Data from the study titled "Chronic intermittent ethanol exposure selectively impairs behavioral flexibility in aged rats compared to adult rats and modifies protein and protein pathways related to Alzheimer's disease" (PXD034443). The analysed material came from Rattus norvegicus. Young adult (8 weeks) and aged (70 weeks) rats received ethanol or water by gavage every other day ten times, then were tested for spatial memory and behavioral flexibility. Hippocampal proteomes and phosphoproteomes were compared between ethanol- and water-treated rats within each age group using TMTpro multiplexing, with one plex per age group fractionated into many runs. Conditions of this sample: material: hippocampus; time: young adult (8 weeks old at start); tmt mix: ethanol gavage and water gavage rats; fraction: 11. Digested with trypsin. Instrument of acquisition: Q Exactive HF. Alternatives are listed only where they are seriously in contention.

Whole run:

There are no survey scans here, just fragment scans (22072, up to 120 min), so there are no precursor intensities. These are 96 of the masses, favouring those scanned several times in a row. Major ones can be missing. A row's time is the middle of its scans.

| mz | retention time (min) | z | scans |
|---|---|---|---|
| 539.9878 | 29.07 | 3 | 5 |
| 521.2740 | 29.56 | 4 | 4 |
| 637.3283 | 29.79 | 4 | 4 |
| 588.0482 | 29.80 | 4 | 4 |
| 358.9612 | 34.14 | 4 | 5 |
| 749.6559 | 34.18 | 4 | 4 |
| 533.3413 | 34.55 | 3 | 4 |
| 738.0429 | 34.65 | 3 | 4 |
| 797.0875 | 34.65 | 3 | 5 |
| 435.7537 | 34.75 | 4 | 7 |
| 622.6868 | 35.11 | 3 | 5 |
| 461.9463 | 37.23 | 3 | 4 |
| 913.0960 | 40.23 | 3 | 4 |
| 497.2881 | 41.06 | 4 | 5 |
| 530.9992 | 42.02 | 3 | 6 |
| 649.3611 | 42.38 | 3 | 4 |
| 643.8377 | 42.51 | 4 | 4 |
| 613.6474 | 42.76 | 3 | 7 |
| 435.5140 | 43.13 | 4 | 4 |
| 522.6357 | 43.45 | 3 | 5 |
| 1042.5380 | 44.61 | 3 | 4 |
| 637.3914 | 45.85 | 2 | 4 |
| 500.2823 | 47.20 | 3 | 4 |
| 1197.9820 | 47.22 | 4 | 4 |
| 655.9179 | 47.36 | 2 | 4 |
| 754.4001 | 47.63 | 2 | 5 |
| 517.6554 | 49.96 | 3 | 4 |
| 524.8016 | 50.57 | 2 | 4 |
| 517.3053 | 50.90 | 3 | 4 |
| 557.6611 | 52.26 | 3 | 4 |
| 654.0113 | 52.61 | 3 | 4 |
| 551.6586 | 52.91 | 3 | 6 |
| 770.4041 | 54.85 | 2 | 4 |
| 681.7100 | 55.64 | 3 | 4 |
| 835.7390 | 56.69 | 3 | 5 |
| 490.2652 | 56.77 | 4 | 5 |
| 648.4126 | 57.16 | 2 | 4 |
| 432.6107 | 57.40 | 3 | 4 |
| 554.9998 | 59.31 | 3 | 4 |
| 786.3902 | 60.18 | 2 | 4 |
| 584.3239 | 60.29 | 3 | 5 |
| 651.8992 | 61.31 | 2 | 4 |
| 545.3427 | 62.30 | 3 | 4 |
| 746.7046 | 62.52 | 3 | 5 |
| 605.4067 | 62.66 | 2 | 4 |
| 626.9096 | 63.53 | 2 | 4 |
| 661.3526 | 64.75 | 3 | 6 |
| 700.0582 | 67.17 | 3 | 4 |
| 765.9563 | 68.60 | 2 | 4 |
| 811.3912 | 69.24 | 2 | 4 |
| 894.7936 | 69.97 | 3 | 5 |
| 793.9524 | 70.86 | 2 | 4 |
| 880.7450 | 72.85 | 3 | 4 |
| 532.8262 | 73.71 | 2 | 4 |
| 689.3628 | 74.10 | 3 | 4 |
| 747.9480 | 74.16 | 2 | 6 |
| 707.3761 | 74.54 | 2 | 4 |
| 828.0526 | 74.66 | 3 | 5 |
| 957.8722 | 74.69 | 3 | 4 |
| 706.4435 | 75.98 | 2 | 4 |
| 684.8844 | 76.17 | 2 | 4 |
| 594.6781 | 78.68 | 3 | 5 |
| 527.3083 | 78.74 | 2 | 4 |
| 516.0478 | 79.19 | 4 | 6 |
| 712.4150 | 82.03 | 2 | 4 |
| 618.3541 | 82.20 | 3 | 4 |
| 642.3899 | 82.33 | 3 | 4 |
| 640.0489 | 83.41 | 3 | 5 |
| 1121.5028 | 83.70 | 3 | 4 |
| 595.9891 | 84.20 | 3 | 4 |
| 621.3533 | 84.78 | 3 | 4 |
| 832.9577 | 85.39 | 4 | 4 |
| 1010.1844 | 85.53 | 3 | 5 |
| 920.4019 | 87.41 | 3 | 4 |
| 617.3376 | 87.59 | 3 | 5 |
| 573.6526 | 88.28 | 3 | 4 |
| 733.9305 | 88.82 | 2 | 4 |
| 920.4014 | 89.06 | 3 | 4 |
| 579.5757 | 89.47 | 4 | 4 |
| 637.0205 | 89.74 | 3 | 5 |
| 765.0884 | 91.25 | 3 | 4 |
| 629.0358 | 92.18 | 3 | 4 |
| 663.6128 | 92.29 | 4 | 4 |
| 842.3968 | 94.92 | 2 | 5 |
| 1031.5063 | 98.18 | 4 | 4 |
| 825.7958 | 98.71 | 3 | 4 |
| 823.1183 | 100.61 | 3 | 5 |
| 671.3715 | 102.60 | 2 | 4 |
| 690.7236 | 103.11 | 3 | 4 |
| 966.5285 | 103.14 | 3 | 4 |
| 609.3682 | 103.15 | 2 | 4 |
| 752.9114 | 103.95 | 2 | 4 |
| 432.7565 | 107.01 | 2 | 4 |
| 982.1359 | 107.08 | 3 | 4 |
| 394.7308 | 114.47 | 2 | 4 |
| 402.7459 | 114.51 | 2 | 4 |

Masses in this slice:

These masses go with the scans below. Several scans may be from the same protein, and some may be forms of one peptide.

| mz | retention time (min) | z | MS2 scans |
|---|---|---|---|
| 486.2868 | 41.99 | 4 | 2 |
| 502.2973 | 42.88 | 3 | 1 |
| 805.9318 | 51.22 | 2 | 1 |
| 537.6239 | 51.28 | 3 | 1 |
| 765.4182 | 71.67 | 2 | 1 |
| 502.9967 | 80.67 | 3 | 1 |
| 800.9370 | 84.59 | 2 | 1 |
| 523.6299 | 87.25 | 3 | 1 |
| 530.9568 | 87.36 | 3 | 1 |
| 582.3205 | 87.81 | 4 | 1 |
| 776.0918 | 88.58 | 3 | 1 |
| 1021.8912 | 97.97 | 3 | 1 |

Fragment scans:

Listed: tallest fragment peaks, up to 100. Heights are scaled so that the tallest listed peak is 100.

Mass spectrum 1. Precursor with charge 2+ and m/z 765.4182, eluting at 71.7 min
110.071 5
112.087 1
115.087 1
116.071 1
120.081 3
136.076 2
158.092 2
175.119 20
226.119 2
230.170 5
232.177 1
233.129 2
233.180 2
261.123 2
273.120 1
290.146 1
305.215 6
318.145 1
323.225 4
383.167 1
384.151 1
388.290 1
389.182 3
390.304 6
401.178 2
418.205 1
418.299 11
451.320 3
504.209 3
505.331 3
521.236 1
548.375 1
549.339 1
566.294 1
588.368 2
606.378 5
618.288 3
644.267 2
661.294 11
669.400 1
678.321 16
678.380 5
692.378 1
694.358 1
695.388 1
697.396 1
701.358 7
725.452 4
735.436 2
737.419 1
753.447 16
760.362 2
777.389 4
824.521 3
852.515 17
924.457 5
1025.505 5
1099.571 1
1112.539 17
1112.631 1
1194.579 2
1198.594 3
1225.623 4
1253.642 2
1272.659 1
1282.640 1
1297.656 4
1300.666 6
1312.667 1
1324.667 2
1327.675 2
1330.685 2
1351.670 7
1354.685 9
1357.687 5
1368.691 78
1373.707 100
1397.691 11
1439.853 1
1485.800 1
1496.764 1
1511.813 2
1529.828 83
Interpretation: (+304.21)-LSTFVPYQDR
P(correct): 99%
Ion assignments:
- immonium R-NH3, 112.09
- immonium F, 120.08
- immonium Y, 136.08
- y(1)-NH3, 158.09
- y(1), 175.12
- y(2)-NH3, 273.12
- y(2), 290.15
- cleaved tag, 305.22
- internal PYQ, 389.18
- a(1), 390.30
- y(3)-NH3, 401.18
- y(3), 418.21
- b(1), 418.30
- internal PYQD, 504.21
- b(2), 505.33
- b(3)-H2O, 588.37
- b(3), 606.38
- y(5)-NH3, 661.29
- y(5), 678.32
- a(4), 725.45
- b(4)-H2O, 735.44
- b(4), 753.45
- y(6)-NH3, 760.36
- y(6), 777.39
- a(5), 824.52
- b(5), 852.52
- y(7), 924.46
- y(8), 1025.51
- y(9), 1112.54
- b(7), 1112.63
- prec, 1529.83

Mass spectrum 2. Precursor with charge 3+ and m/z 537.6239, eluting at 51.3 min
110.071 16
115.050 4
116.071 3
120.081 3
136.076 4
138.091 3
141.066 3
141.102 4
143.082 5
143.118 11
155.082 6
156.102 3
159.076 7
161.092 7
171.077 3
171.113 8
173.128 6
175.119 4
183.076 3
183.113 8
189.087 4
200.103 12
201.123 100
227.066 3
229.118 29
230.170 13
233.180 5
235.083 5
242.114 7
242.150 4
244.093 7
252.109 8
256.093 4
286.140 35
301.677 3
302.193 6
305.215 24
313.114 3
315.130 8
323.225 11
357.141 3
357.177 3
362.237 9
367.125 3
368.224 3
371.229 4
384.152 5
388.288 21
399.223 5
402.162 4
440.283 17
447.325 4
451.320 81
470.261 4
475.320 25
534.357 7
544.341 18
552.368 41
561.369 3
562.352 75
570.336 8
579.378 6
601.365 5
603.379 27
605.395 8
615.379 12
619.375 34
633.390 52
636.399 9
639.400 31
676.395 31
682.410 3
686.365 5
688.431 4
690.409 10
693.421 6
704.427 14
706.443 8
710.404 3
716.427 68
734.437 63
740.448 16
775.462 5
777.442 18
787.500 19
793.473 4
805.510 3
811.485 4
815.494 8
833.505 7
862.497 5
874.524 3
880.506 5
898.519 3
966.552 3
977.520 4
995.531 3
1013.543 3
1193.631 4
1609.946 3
Interpretation: DLGLAQDSATSTK(+304.21)
P(correct): 99%
Ion assignments:
- a(2), 201.12
- b(2), 229.12
- internal GLA, 242.15
- b(3), 286.14
- cleaved tag, 305.22
- internal AQD, 315.13
- a(4), 371.23
- b(4), 399.22
- internal AQDS, 402.16
- y(1), 451.32
- b(5), 470.26
- y(2)-H2O, 534.36
- y(2), 552.37
- y(3), 639.40
- y(4), 740.45
- y(5)-H2O, 793.47
- y(5), 811.49
- y(6)-H2O, 880.51
- y(6), 898.52
- y(7)-H2O, 995.53
- y(7), 1013.54

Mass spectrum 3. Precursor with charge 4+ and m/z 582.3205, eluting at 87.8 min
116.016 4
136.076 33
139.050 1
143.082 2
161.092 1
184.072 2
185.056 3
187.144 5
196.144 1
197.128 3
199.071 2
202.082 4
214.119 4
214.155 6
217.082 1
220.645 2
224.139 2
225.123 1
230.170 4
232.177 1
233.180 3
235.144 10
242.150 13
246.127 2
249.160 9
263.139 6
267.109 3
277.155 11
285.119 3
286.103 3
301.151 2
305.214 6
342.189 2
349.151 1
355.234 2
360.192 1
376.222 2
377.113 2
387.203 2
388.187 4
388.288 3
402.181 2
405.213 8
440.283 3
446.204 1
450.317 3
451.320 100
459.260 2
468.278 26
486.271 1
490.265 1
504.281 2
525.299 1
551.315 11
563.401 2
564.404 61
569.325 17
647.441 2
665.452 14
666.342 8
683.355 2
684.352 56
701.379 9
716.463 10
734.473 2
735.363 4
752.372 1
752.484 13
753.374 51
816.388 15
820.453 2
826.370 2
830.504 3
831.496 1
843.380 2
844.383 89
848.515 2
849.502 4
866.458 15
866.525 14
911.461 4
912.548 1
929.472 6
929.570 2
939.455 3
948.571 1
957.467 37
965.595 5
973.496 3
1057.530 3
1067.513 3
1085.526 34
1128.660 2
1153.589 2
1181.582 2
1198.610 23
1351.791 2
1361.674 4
Interpretation: (+304.21)-YTDC(+57.02)LQLYVNSTLK(+304.21)
P(correct): 99%
Ion assignments:
- immonium Y, 136.08
- internal NS-H2O, 184.07
- internal TD-H2O, 199.07
- internal NS, 202.08
- internal VN, 214.12
- internal LQ-CO, 214.16
- internal TD, 217.08
- internal YV-CO, 235.14
- internal LQ, 242.15
- internal LY-CO, 249.16
- internal YV, 263.14
- internal LY, 277.16
- internal VNS, 301.15
- cleaved tag, 305.21
- internal LQL, 355.23
- internal LYV, 376.22
- internal TDC(+57.02), 377.11
- internal C(+57.02)LQ, 402.18
- internal QLY, 405.21
- a(1), 440.28
- y(1), 451.32
- b(1), 468.28
- internal LYVN, 490.27
- internal QLYV, 504.28
- b(2)-H2O, 551.32
- y(2), 564.40
- b(2), 569.33
- y(3)-H2O, 647.44
- y(3), 665.45
- b(3)-H2O, 666.34
- b(3), 684.35
- y(4)-H2O, 734.47
- y(4), 752.48
- a(4), 816.39
- b(4)-H2O, 826.37
- b(4), 844.38
- y(5)-H2O, 848.52
- y(5)-NH3, 849.50
- y(5), 866.53
- a(5), 929.47
- b(5)-H2O, 939.46
- y(6)-NH3, 948.57
- b(5), 957.47
- y(6), 965.60
- a(6), 1057.53
- b(6)-H2O, 1067.51
- b(6), 1085.53
- y(7), 1128.66
- b(7)-NH3, 1181.58
- b(7), 1198.61
- y(9)-H2O, 1351.79
- b(8), 1361.67

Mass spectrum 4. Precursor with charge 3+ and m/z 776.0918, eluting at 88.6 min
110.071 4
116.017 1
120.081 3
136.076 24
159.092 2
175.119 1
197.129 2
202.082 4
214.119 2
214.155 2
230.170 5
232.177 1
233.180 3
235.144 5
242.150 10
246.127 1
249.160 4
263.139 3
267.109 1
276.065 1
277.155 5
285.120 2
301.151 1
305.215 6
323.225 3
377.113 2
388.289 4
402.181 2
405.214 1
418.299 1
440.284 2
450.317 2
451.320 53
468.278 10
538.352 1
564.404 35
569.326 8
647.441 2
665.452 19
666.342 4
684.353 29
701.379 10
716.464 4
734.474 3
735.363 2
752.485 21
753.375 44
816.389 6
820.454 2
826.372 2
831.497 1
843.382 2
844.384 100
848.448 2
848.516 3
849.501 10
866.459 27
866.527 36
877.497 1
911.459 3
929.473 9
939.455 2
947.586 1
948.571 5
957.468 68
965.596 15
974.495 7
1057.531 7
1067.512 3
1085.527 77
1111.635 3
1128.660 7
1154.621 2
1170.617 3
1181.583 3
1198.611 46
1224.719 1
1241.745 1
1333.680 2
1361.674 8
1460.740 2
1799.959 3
The same neutral mass as scan 3, in a different charge state. Recurring here: that scan's b(8), y(1), y(2), y(3), y(4), y(5), y(6) and y(7).
Interpretation: (+304.21)-YTDC(+57.02)LQLYVNSTLK(+304.21)
P(correct): 99%
Ion assignments:
- immonium Y, 136.08
- internal NS, 202.08
- internal VN, 214.12
- internal LQ-CO, 214.16
- internal YV-CO, 235.14
- internal LQ, 242.15
- internal LY-CO, 249.16
- internal YV, 263.14
- internal DC(+57.02), 276.07
- internal LY, 277.16
- internal VNS, 301.15
- cleaved tag, 305.22
- internal TDC(+57.02), 377.11
- internal C(+57.02)LQ, 402.18
- internal QLY, 405.21
- a(1), 440.28
- y(1), 451.32
- b(1), 468.28
- y(2), 564.40
- b(2), 569.33
- y(3)-H2O, 647.44
- y(3), 665.45
- b(3)-H2O, 666.34
- b(3), 684.35
- y(4)-H2O, 734.47
- y(4), 752.49
- a(4), 816.39
- b(4)-H2O, 826.37
- b(4), 844.38
- y(5)-H2O, 848.52
- y(5)-NH3, 849.50
- y(5), 866.53
- a(5), 929.47
- b(5)-H2O, 939.46
- y(6)-H2O, 947.59
- y(6)-NH3, 948.57
- b(5), 957.47
- y(6), 965.60
- a(6), 1057.53
- b(6)-H2O, 1067.51
- b(6), 1085.53
- y(7)-NH3, 1111.64
- y(7), 1128.66
- a(7), 1170.62
- b(7)-NH3, 1181.58
- b(7), 1198.61
- y(8)-NH3, 1224.72
- y(8), 1241.75
- a(8), 1333.68
- b(8), 1361.67
- b(9), 1460.74

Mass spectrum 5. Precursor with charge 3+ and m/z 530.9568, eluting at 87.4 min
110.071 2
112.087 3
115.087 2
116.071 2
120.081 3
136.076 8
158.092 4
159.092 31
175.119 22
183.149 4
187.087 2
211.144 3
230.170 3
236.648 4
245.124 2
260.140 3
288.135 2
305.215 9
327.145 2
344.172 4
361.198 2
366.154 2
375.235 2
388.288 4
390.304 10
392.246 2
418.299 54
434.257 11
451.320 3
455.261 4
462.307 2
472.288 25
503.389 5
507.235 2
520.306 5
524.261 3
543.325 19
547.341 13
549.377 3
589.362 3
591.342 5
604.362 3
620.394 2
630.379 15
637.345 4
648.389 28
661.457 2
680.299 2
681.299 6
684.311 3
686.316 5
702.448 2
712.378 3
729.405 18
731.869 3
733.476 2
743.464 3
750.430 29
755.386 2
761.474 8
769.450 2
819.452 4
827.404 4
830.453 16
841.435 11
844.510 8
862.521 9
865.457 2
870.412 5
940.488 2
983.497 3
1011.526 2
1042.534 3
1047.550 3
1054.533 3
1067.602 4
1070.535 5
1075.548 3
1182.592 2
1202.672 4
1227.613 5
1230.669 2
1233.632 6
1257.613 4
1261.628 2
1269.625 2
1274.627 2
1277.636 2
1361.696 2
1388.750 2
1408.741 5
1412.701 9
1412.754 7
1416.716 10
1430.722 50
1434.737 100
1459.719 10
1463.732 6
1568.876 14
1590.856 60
Interpretation: (+304.21)-SQAIDLLYWR with a sodium ion in place of a proton (+21.982 Da); the site is not settled
P(correct): 90%
Ion assignments:
- immonium R-NH3, 112.09
- immonium Y, 136.08
- y(1)-NH3, 158.09
- immonium W, 159.09
- y(1), 175.12
- cleaved tag, 305.22
- y(2)-NH3, 344.17
- y(2), 361.20
- b(1), 392.25
- y(3)-NH3, 507.24
- b(2), 520.31
- y(3), 524.26
- b(3), 591.34
- y(4), 637.35
- y(5), 750.43
- b(5), 841.44
- y(6)-NH3, 870.41
- y(7)-NH3, 983.50
- y(8)-NH3, 1054.53
- b(7), 1067.60
- y(9)-NH3, 1182.59
- a(8), 1202.67
- b(8), 1230.67
- prec, 1590.86

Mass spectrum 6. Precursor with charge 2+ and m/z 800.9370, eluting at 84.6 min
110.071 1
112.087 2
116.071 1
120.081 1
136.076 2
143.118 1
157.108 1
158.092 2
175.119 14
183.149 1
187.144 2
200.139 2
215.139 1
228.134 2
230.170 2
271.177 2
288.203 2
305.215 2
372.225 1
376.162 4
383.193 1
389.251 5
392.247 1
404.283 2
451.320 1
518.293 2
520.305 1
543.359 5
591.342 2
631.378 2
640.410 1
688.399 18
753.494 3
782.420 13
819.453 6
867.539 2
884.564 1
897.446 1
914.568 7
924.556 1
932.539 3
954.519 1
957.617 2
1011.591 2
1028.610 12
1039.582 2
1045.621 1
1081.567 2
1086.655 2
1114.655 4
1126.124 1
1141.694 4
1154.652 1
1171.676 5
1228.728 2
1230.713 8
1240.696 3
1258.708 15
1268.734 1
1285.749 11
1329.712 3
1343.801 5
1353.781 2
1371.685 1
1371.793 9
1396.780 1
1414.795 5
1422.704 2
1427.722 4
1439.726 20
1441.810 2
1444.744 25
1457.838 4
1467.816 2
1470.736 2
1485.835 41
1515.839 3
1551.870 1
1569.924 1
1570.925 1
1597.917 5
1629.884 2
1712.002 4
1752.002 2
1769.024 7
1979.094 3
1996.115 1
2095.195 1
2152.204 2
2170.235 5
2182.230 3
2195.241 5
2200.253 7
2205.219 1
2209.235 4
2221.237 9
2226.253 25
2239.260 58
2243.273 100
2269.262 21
Interpretation: (+304.21)-SQAIDLLYW(+31.99)R
P(correct): 40%
Alternative assignments: something else 60%
Ion assignments:
- immonium R-NH3, 112.09
- immonium Y, 136.08
- y(1)-H2O, 157.11
- y(1)-NH3, 158.09
- y(1), 175.12
- cleaved tag, 305.22
- y(2)-NH3, 376.16
- b(1), 392.25
- b(2), 520.31
- b(3), 591.34
- y(5), 782.42
- b(5), 819.45
- y(6), 897.45
- b(6), 932.54
- b(7), 1045.62
- y(8), 1081.57

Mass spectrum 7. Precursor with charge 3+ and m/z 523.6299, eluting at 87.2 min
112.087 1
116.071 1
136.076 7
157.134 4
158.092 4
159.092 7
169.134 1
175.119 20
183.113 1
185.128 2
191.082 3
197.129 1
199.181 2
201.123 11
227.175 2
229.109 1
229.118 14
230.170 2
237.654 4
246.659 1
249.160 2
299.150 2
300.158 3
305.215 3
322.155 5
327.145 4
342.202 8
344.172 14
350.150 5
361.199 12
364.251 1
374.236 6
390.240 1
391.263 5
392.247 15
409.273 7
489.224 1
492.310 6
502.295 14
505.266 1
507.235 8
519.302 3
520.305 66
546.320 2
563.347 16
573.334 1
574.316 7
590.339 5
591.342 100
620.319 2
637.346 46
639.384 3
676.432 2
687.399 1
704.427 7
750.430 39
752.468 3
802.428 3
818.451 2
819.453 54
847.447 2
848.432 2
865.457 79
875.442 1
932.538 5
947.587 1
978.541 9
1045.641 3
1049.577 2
Compared with scan 5, this peptide measures about 21.98 Da lighter. Shared peaks include scan 5's b(1), b(2), b(3), y(1), y(2), y(4) and y(5). Moved by the same mass: scan 5's b(5) to 819.45.
Interpretation: (+304.21)-SQAIDLLYWR
P(correct): 99%
Ion assignments:
- immonium R-NH3, 112.09
- immonium Y, 136.08
- internal AI-CO, 157.13
- y(1)-NH3, 158.09
- immonium W, 159.09
- y(1), 175.12
- internal AI, 185.13
- internal LL-CO, 199.18
- internal ID-CO, 201.12
- internal LL, 227.18
- internal ID, 229.12
- internal AID, 300.16
- cleaved tag, 305.22
- internal YW-CO, 322.16
- internal IDL, 342.20
- y(2)-NH3, 344.17
- internal YW, 350.15
- y(2), 361.20
- a(1), 364.25
- internal LLY, 390.24
- b(1), 392.25
- a(2), 492.31
- b(2)-H2O, 502.30
- internal DLLY, 505.27
- y(3)-NH3, 507.24
- b(2), 520.31
- a(3), 563.35
- b(3)-H2O, 573.33
- b(3)-NH3, 574.32
- b(3), 591.34
- y(4)-NH3, 620.32
- y(4), 637.35
- a(4), 676.43
- b(4)-NH3, 687.40
- b(4), 704.43
- y(5), 750.43
- b(5)-NH3, 802.43
- b(5), 819.45
- y(6)-H2O, 847.45
- y(6)-NH3, 848.43
- y(6), 865.46
- b(6), 932.54
- y(7), 978.54
- y(8), 1049.58

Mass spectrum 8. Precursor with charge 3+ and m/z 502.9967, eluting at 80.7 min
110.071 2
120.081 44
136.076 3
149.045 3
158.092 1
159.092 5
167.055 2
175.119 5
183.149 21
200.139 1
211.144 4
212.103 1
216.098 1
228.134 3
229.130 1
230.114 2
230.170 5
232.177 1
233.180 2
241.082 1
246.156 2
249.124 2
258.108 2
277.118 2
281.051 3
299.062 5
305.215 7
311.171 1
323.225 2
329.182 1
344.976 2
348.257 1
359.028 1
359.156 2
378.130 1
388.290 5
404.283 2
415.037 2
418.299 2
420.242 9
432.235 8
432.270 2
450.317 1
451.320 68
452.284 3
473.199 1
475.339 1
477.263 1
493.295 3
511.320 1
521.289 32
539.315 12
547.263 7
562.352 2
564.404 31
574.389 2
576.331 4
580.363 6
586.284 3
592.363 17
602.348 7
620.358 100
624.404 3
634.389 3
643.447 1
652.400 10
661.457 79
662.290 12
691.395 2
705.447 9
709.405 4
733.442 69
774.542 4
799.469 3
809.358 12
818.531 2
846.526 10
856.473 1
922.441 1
Interpretation: (+304.21)-DTVILPIK(+304.21)
P(correct): 99%
Ion assignments:
- internal LP-CO, 183.15
- internal LP, 211.14
- cleaved tag, 305.22
- b(1), 420.24
- y(1), 451.32
- a(2), 493.30
- b(2), 521.29
- y(2), 564.40
- a(3), 592.36
- b(3)-H2O, 602.35
- b(3), 620.36
- y(3)-H2O, 643.45
- y(3), 661.46
- a(4), 705.45
- b(4), 733.44
- y(4), 774.54
- a(5), 818.53
- b(5), 846.53

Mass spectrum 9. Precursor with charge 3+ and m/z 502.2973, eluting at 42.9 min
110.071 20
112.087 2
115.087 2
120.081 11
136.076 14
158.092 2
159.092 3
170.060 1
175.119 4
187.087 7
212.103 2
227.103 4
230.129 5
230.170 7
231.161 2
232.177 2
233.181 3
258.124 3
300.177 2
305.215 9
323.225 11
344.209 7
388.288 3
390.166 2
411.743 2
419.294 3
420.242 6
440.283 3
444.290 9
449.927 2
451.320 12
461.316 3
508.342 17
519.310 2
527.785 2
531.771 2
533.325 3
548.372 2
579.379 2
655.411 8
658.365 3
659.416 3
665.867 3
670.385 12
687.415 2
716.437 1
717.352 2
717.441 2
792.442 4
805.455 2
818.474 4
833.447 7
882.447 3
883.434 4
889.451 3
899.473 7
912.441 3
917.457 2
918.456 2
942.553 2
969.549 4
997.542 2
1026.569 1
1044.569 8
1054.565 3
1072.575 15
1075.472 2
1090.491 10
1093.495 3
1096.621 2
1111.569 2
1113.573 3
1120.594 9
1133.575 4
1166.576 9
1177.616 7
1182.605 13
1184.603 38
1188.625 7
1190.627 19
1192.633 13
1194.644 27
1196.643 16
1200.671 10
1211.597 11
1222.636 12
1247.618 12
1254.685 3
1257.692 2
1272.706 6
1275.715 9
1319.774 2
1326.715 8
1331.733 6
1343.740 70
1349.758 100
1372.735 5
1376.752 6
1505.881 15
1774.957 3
Interpretation: (+304.21)-RPEYFGK(+304.21)
P(correct): 99%
Ion assignments:
- immonium R-NH3, 112.09
- immonium F, 120.08
- immonium Y, 136.08
- b(1)++, 231.16
- cleaved tag, 305.22
- b(3)++, 344.21
- y(1), 451.32
- b(1), 461.32
- y(2), 508.34
- b(6)++, 527.79
- y(3), 655.41
- a(3), 659.42
- b(3)-NH3, 670.39
- b(3), 687.42
- y(4), 818.47
- b(4)-NH3, 833.45
- a(5), 969.55
- b(5), 997.54
- a(6), 1026.57
- y(6), 1044.57
- b(6), 1054.57

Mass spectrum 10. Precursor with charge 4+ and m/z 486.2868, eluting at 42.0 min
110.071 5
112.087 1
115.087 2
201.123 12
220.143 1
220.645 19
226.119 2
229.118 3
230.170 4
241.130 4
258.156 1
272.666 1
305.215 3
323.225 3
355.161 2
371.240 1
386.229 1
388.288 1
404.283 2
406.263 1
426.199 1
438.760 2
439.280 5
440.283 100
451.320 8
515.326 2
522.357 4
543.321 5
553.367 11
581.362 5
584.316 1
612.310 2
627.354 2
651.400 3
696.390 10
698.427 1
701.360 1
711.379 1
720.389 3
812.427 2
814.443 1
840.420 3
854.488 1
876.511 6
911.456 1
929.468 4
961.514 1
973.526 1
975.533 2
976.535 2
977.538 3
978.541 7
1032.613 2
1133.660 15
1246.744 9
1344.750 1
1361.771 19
Interpretation: (+304.21)-YIDITRPQEAK(+304.21)
P(correct): 99%
Ion assignments:
- immonium R-NH3, 112.09
- internal ID-CO, 201.12
- internal PQ, 226.12
- internal ID, 229.12
- internal TR, 258.16
- cleaved tag, 305.22
- internal PQE, 355.16
- internal ITR, 371.24
- internal PQEA, 426.20
- y(5)++, 438.76
- a(1), 440.28
- y(1), 451.32
- y(2), 522.36
- a(2), 553.37
- b(2), 581.36
- y(3), 651.40
- b(3), 696.39
- y(5), 876.51
- y(6), 1032.61
- y(7), 1133.66
- y(8), 1246.74
- y(9)-NH3, 1344.75
- y(9), 1361.77

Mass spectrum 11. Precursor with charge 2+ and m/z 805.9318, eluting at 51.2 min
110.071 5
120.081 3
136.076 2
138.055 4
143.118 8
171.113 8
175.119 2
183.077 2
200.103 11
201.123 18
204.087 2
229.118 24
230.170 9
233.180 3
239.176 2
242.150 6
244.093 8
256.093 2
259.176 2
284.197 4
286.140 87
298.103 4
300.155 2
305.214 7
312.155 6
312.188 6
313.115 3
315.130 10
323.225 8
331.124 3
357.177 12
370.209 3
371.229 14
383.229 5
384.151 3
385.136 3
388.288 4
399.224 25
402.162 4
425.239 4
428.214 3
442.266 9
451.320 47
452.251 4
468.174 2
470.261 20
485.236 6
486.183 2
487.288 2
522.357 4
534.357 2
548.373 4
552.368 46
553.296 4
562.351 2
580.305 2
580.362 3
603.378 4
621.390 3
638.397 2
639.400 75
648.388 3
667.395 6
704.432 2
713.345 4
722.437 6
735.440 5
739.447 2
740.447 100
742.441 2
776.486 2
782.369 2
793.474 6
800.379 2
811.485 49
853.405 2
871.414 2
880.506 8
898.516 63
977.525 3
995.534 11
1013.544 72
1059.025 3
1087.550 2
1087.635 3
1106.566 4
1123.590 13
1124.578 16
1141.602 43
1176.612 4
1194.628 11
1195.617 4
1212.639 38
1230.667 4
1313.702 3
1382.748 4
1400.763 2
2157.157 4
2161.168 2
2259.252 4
The same neutral mass as scan 2, in a different charge state and at about the same time. Shared peaks include that scan's b(5), y(1), y(2), y(3), y(4), y(5), y(6) and y(7).
Interpretation: DLGLAQDSATSTK(+304.21)
P(correct): 99%
Ion assignments:
- internal LG-CO, 143.12
- internal LG, 171.11
- internal AQ, 200.10
- a(2), 201.12
- b(2), 229.12
- internal GLA, 242.15
- internal QD, 244.09
- internal LGL, 284.20
- b(3), 286.14
- cleaved tag, 305.21
- internal QDS-H2O, 313.12
- internal AQD, 315.13
- internal QDS, 331.12
- internal GLAQ, 370.21
- a(4), 371.23
- b(4), 399.22
- internal AQDS, 402.16
- internal LAQD, 428.21
- a(5), 442.27
- y(1), 451.32
- b(5)-H2O, 452.25
- b(5), 470.26
- y(2)-H2O, 534.36
- y(2), 552.37
- b(6)-H2O, 580.31
- y(3)-H2O, 621.39
- y(3), 639.40
- b(7), 713.35
- y(4)-H2O, 722.44
- y(4), 740.45
- b(8)-H2O, 782.37
- y(5)-H2O, 793.47
- b(8), 800.38
- y(5), 811.49
- b(9)-H2O, 853.41
- b(9), 871.41
- y(6)-H2O, 880.51
- y(6), 898.52
- y(7)-H2O, 995.53
- y(7), 1013.54
- y(8)-H2O, 1123.59
- y(8)-NH3, 1124.58
- y(8), 1141.60
- y(9)-H2O, 1194.63
- y(9)-NH3, 1195.62
- y(9), 1212.64
- y(11), 1382.75

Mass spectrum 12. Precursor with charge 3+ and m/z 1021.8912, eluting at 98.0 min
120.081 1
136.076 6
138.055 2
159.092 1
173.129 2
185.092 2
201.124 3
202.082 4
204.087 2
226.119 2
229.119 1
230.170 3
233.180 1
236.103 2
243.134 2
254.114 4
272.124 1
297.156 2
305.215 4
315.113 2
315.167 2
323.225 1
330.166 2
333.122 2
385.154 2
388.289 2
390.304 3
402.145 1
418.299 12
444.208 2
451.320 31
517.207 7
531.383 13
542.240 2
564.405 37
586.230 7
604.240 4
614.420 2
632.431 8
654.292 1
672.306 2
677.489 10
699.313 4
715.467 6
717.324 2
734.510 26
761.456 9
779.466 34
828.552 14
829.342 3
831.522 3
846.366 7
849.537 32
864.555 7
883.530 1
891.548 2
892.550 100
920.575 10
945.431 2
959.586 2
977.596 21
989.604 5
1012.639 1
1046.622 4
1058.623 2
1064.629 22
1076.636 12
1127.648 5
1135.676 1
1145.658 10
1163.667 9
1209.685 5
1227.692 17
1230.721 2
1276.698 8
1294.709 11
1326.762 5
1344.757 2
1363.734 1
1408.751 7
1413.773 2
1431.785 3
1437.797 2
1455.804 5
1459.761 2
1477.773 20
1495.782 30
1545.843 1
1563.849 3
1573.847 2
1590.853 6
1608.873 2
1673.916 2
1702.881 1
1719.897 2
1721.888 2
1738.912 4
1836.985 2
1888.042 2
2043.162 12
Interpretation: (+304.21)-IITM(+15.99)LPSSMNSIEVYSGAN(+0.98)GILK(+304.21)
P(correct): 99%
Ion assignments:
- immonium Y, 136.08
- internal SI-CO, 173.13
- internal PS, 185.09
- internal SI, 201.12
- internal NS, 202.08
- internal EV, 229.12
- internal IE, 243.13
- internal PSS-H2O, 254.11
- internal PSS, 272.12
- internal NSI-H2O, 297.16
- cleaved tag, 305.22
- internal SMN-H2O, 315.11
- internal NSI, 315.17
- internal SIE, 330.17
- internal SMN, 333.12
- a(1), 390.30
- b(1), 418.30
- internal NSIE, 444.21
- y(1), 451.32
- internal PSSMN, 517.21
- b(2), 531.38
- y(2), 564.41
- internal PSSMNS, 604.24
- b(3)-H2O, 614.42
- b(3), 632.43
- y(3), 677.49
- b(4)-CH4SO, 715.47
- y(4), 734.51
- b(4)-H2O, 761.46
- b(4), 779.47
- b(5)-CH4SO, 828.55
- y(5), 849.54
- a(5), 864.56
- b(5), 892.55
- y(6), 920.58
- y(7), 977.60
- b(6), 989.60
- b(7)-CH4SO, 1012.64
- y(8)-H2O, 1046.62
- b(7)-H2O, 1058.62
- y(8), 1064.63
- b(7), 1076.64
- a(8), 1135.68
- b(8)-H2O, 1145.66
- b(8), 1163.67
- y(9)-H2O, 1209.69
- y(9), 1227.69
- b(9)-H2O, 1276.70
- b(9), 1294.71
- y(10), 1326.76
- b(10)-CH4SO, 1344.76
- b(10), 1408.75
- b(11)-CH4SO, 1431.79
- y(11)-H2O, 1437.80
- y(11), 1455.80
- b(11)-H2O, 1477.77
- b(11), 1495.78
- b(12)-H2O, 1590.85
- b(12), 1608.87
- b(13)-CH4SO, 1673.92
- b(13)-H2O, 1719.90
- b(14), 1836.99

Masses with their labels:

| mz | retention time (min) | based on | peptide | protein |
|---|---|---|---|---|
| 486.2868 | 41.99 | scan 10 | (+304.21)-YIDITRPQEAK(+304.21) | Rtn1 |
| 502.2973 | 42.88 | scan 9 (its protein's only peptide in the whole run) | (+304.21)-RPEYFGK(+304.21) | Cnot4 (rests on one peptide) |
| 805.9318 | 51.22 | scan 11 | DLGLAQDSATSTK(+304.21) | Hibadh |
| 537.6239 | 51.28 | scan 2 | DLGLAQDSATSTK(+304.21) | Hibadh |
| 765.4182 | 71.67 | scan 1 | (+304.21)-LSTFVPYQDR | Pcdh1 |
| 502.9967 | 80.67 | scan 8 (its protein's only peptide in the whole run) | (+304.21)-DTVILPIK(+304.21) | Atad1 (rests on one peptide) |
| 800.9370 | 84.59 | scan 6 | (+304.21)-SQAIDLLYW(+31.99)R (only a guess) | a variant or close relative of Rtn1, if the peptide is right |
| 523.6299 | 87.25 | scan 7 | (+304.21)-SQAIDLLYWR | a variant or close relative of Rtn1 |
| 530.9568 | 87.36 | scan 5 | (+304.21)-SQAIDLLYWR with a sodium ion in place of a proton (+21.982 Da); the site is not settled | a variant or close relative of Rtn1 |
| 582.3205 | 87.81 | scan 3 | (+304.21)-YTDC(+57.02)LQLYVNSTLK(+304.21) | Rtn1 |
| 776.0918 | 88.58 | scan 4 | (+304.21)-YTDC(+57.02)LQLYVNSTLK(+304.21) | Rtn1 |
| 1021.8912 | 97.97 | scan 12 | (+304.21)-IITM(+15.99)LPSSMNSIEVYSGAN(+0.98)GILK(+304.21) | Hibadh |

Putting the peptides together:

- Scans 2, 11 and 12: 2 peptides of 3-hydroxyisobutyrate dehydrogenase, mitochondrial (Hibadh, P29266). These scans cover residues 98-120 and 284-296 of its 335 residues.
- Scans 3, 4, 5, 7 and 10: 3 peptides of Reticulon-1 (Rtn1, Q64548) or of its close relatives. Scan 6 may belong here too.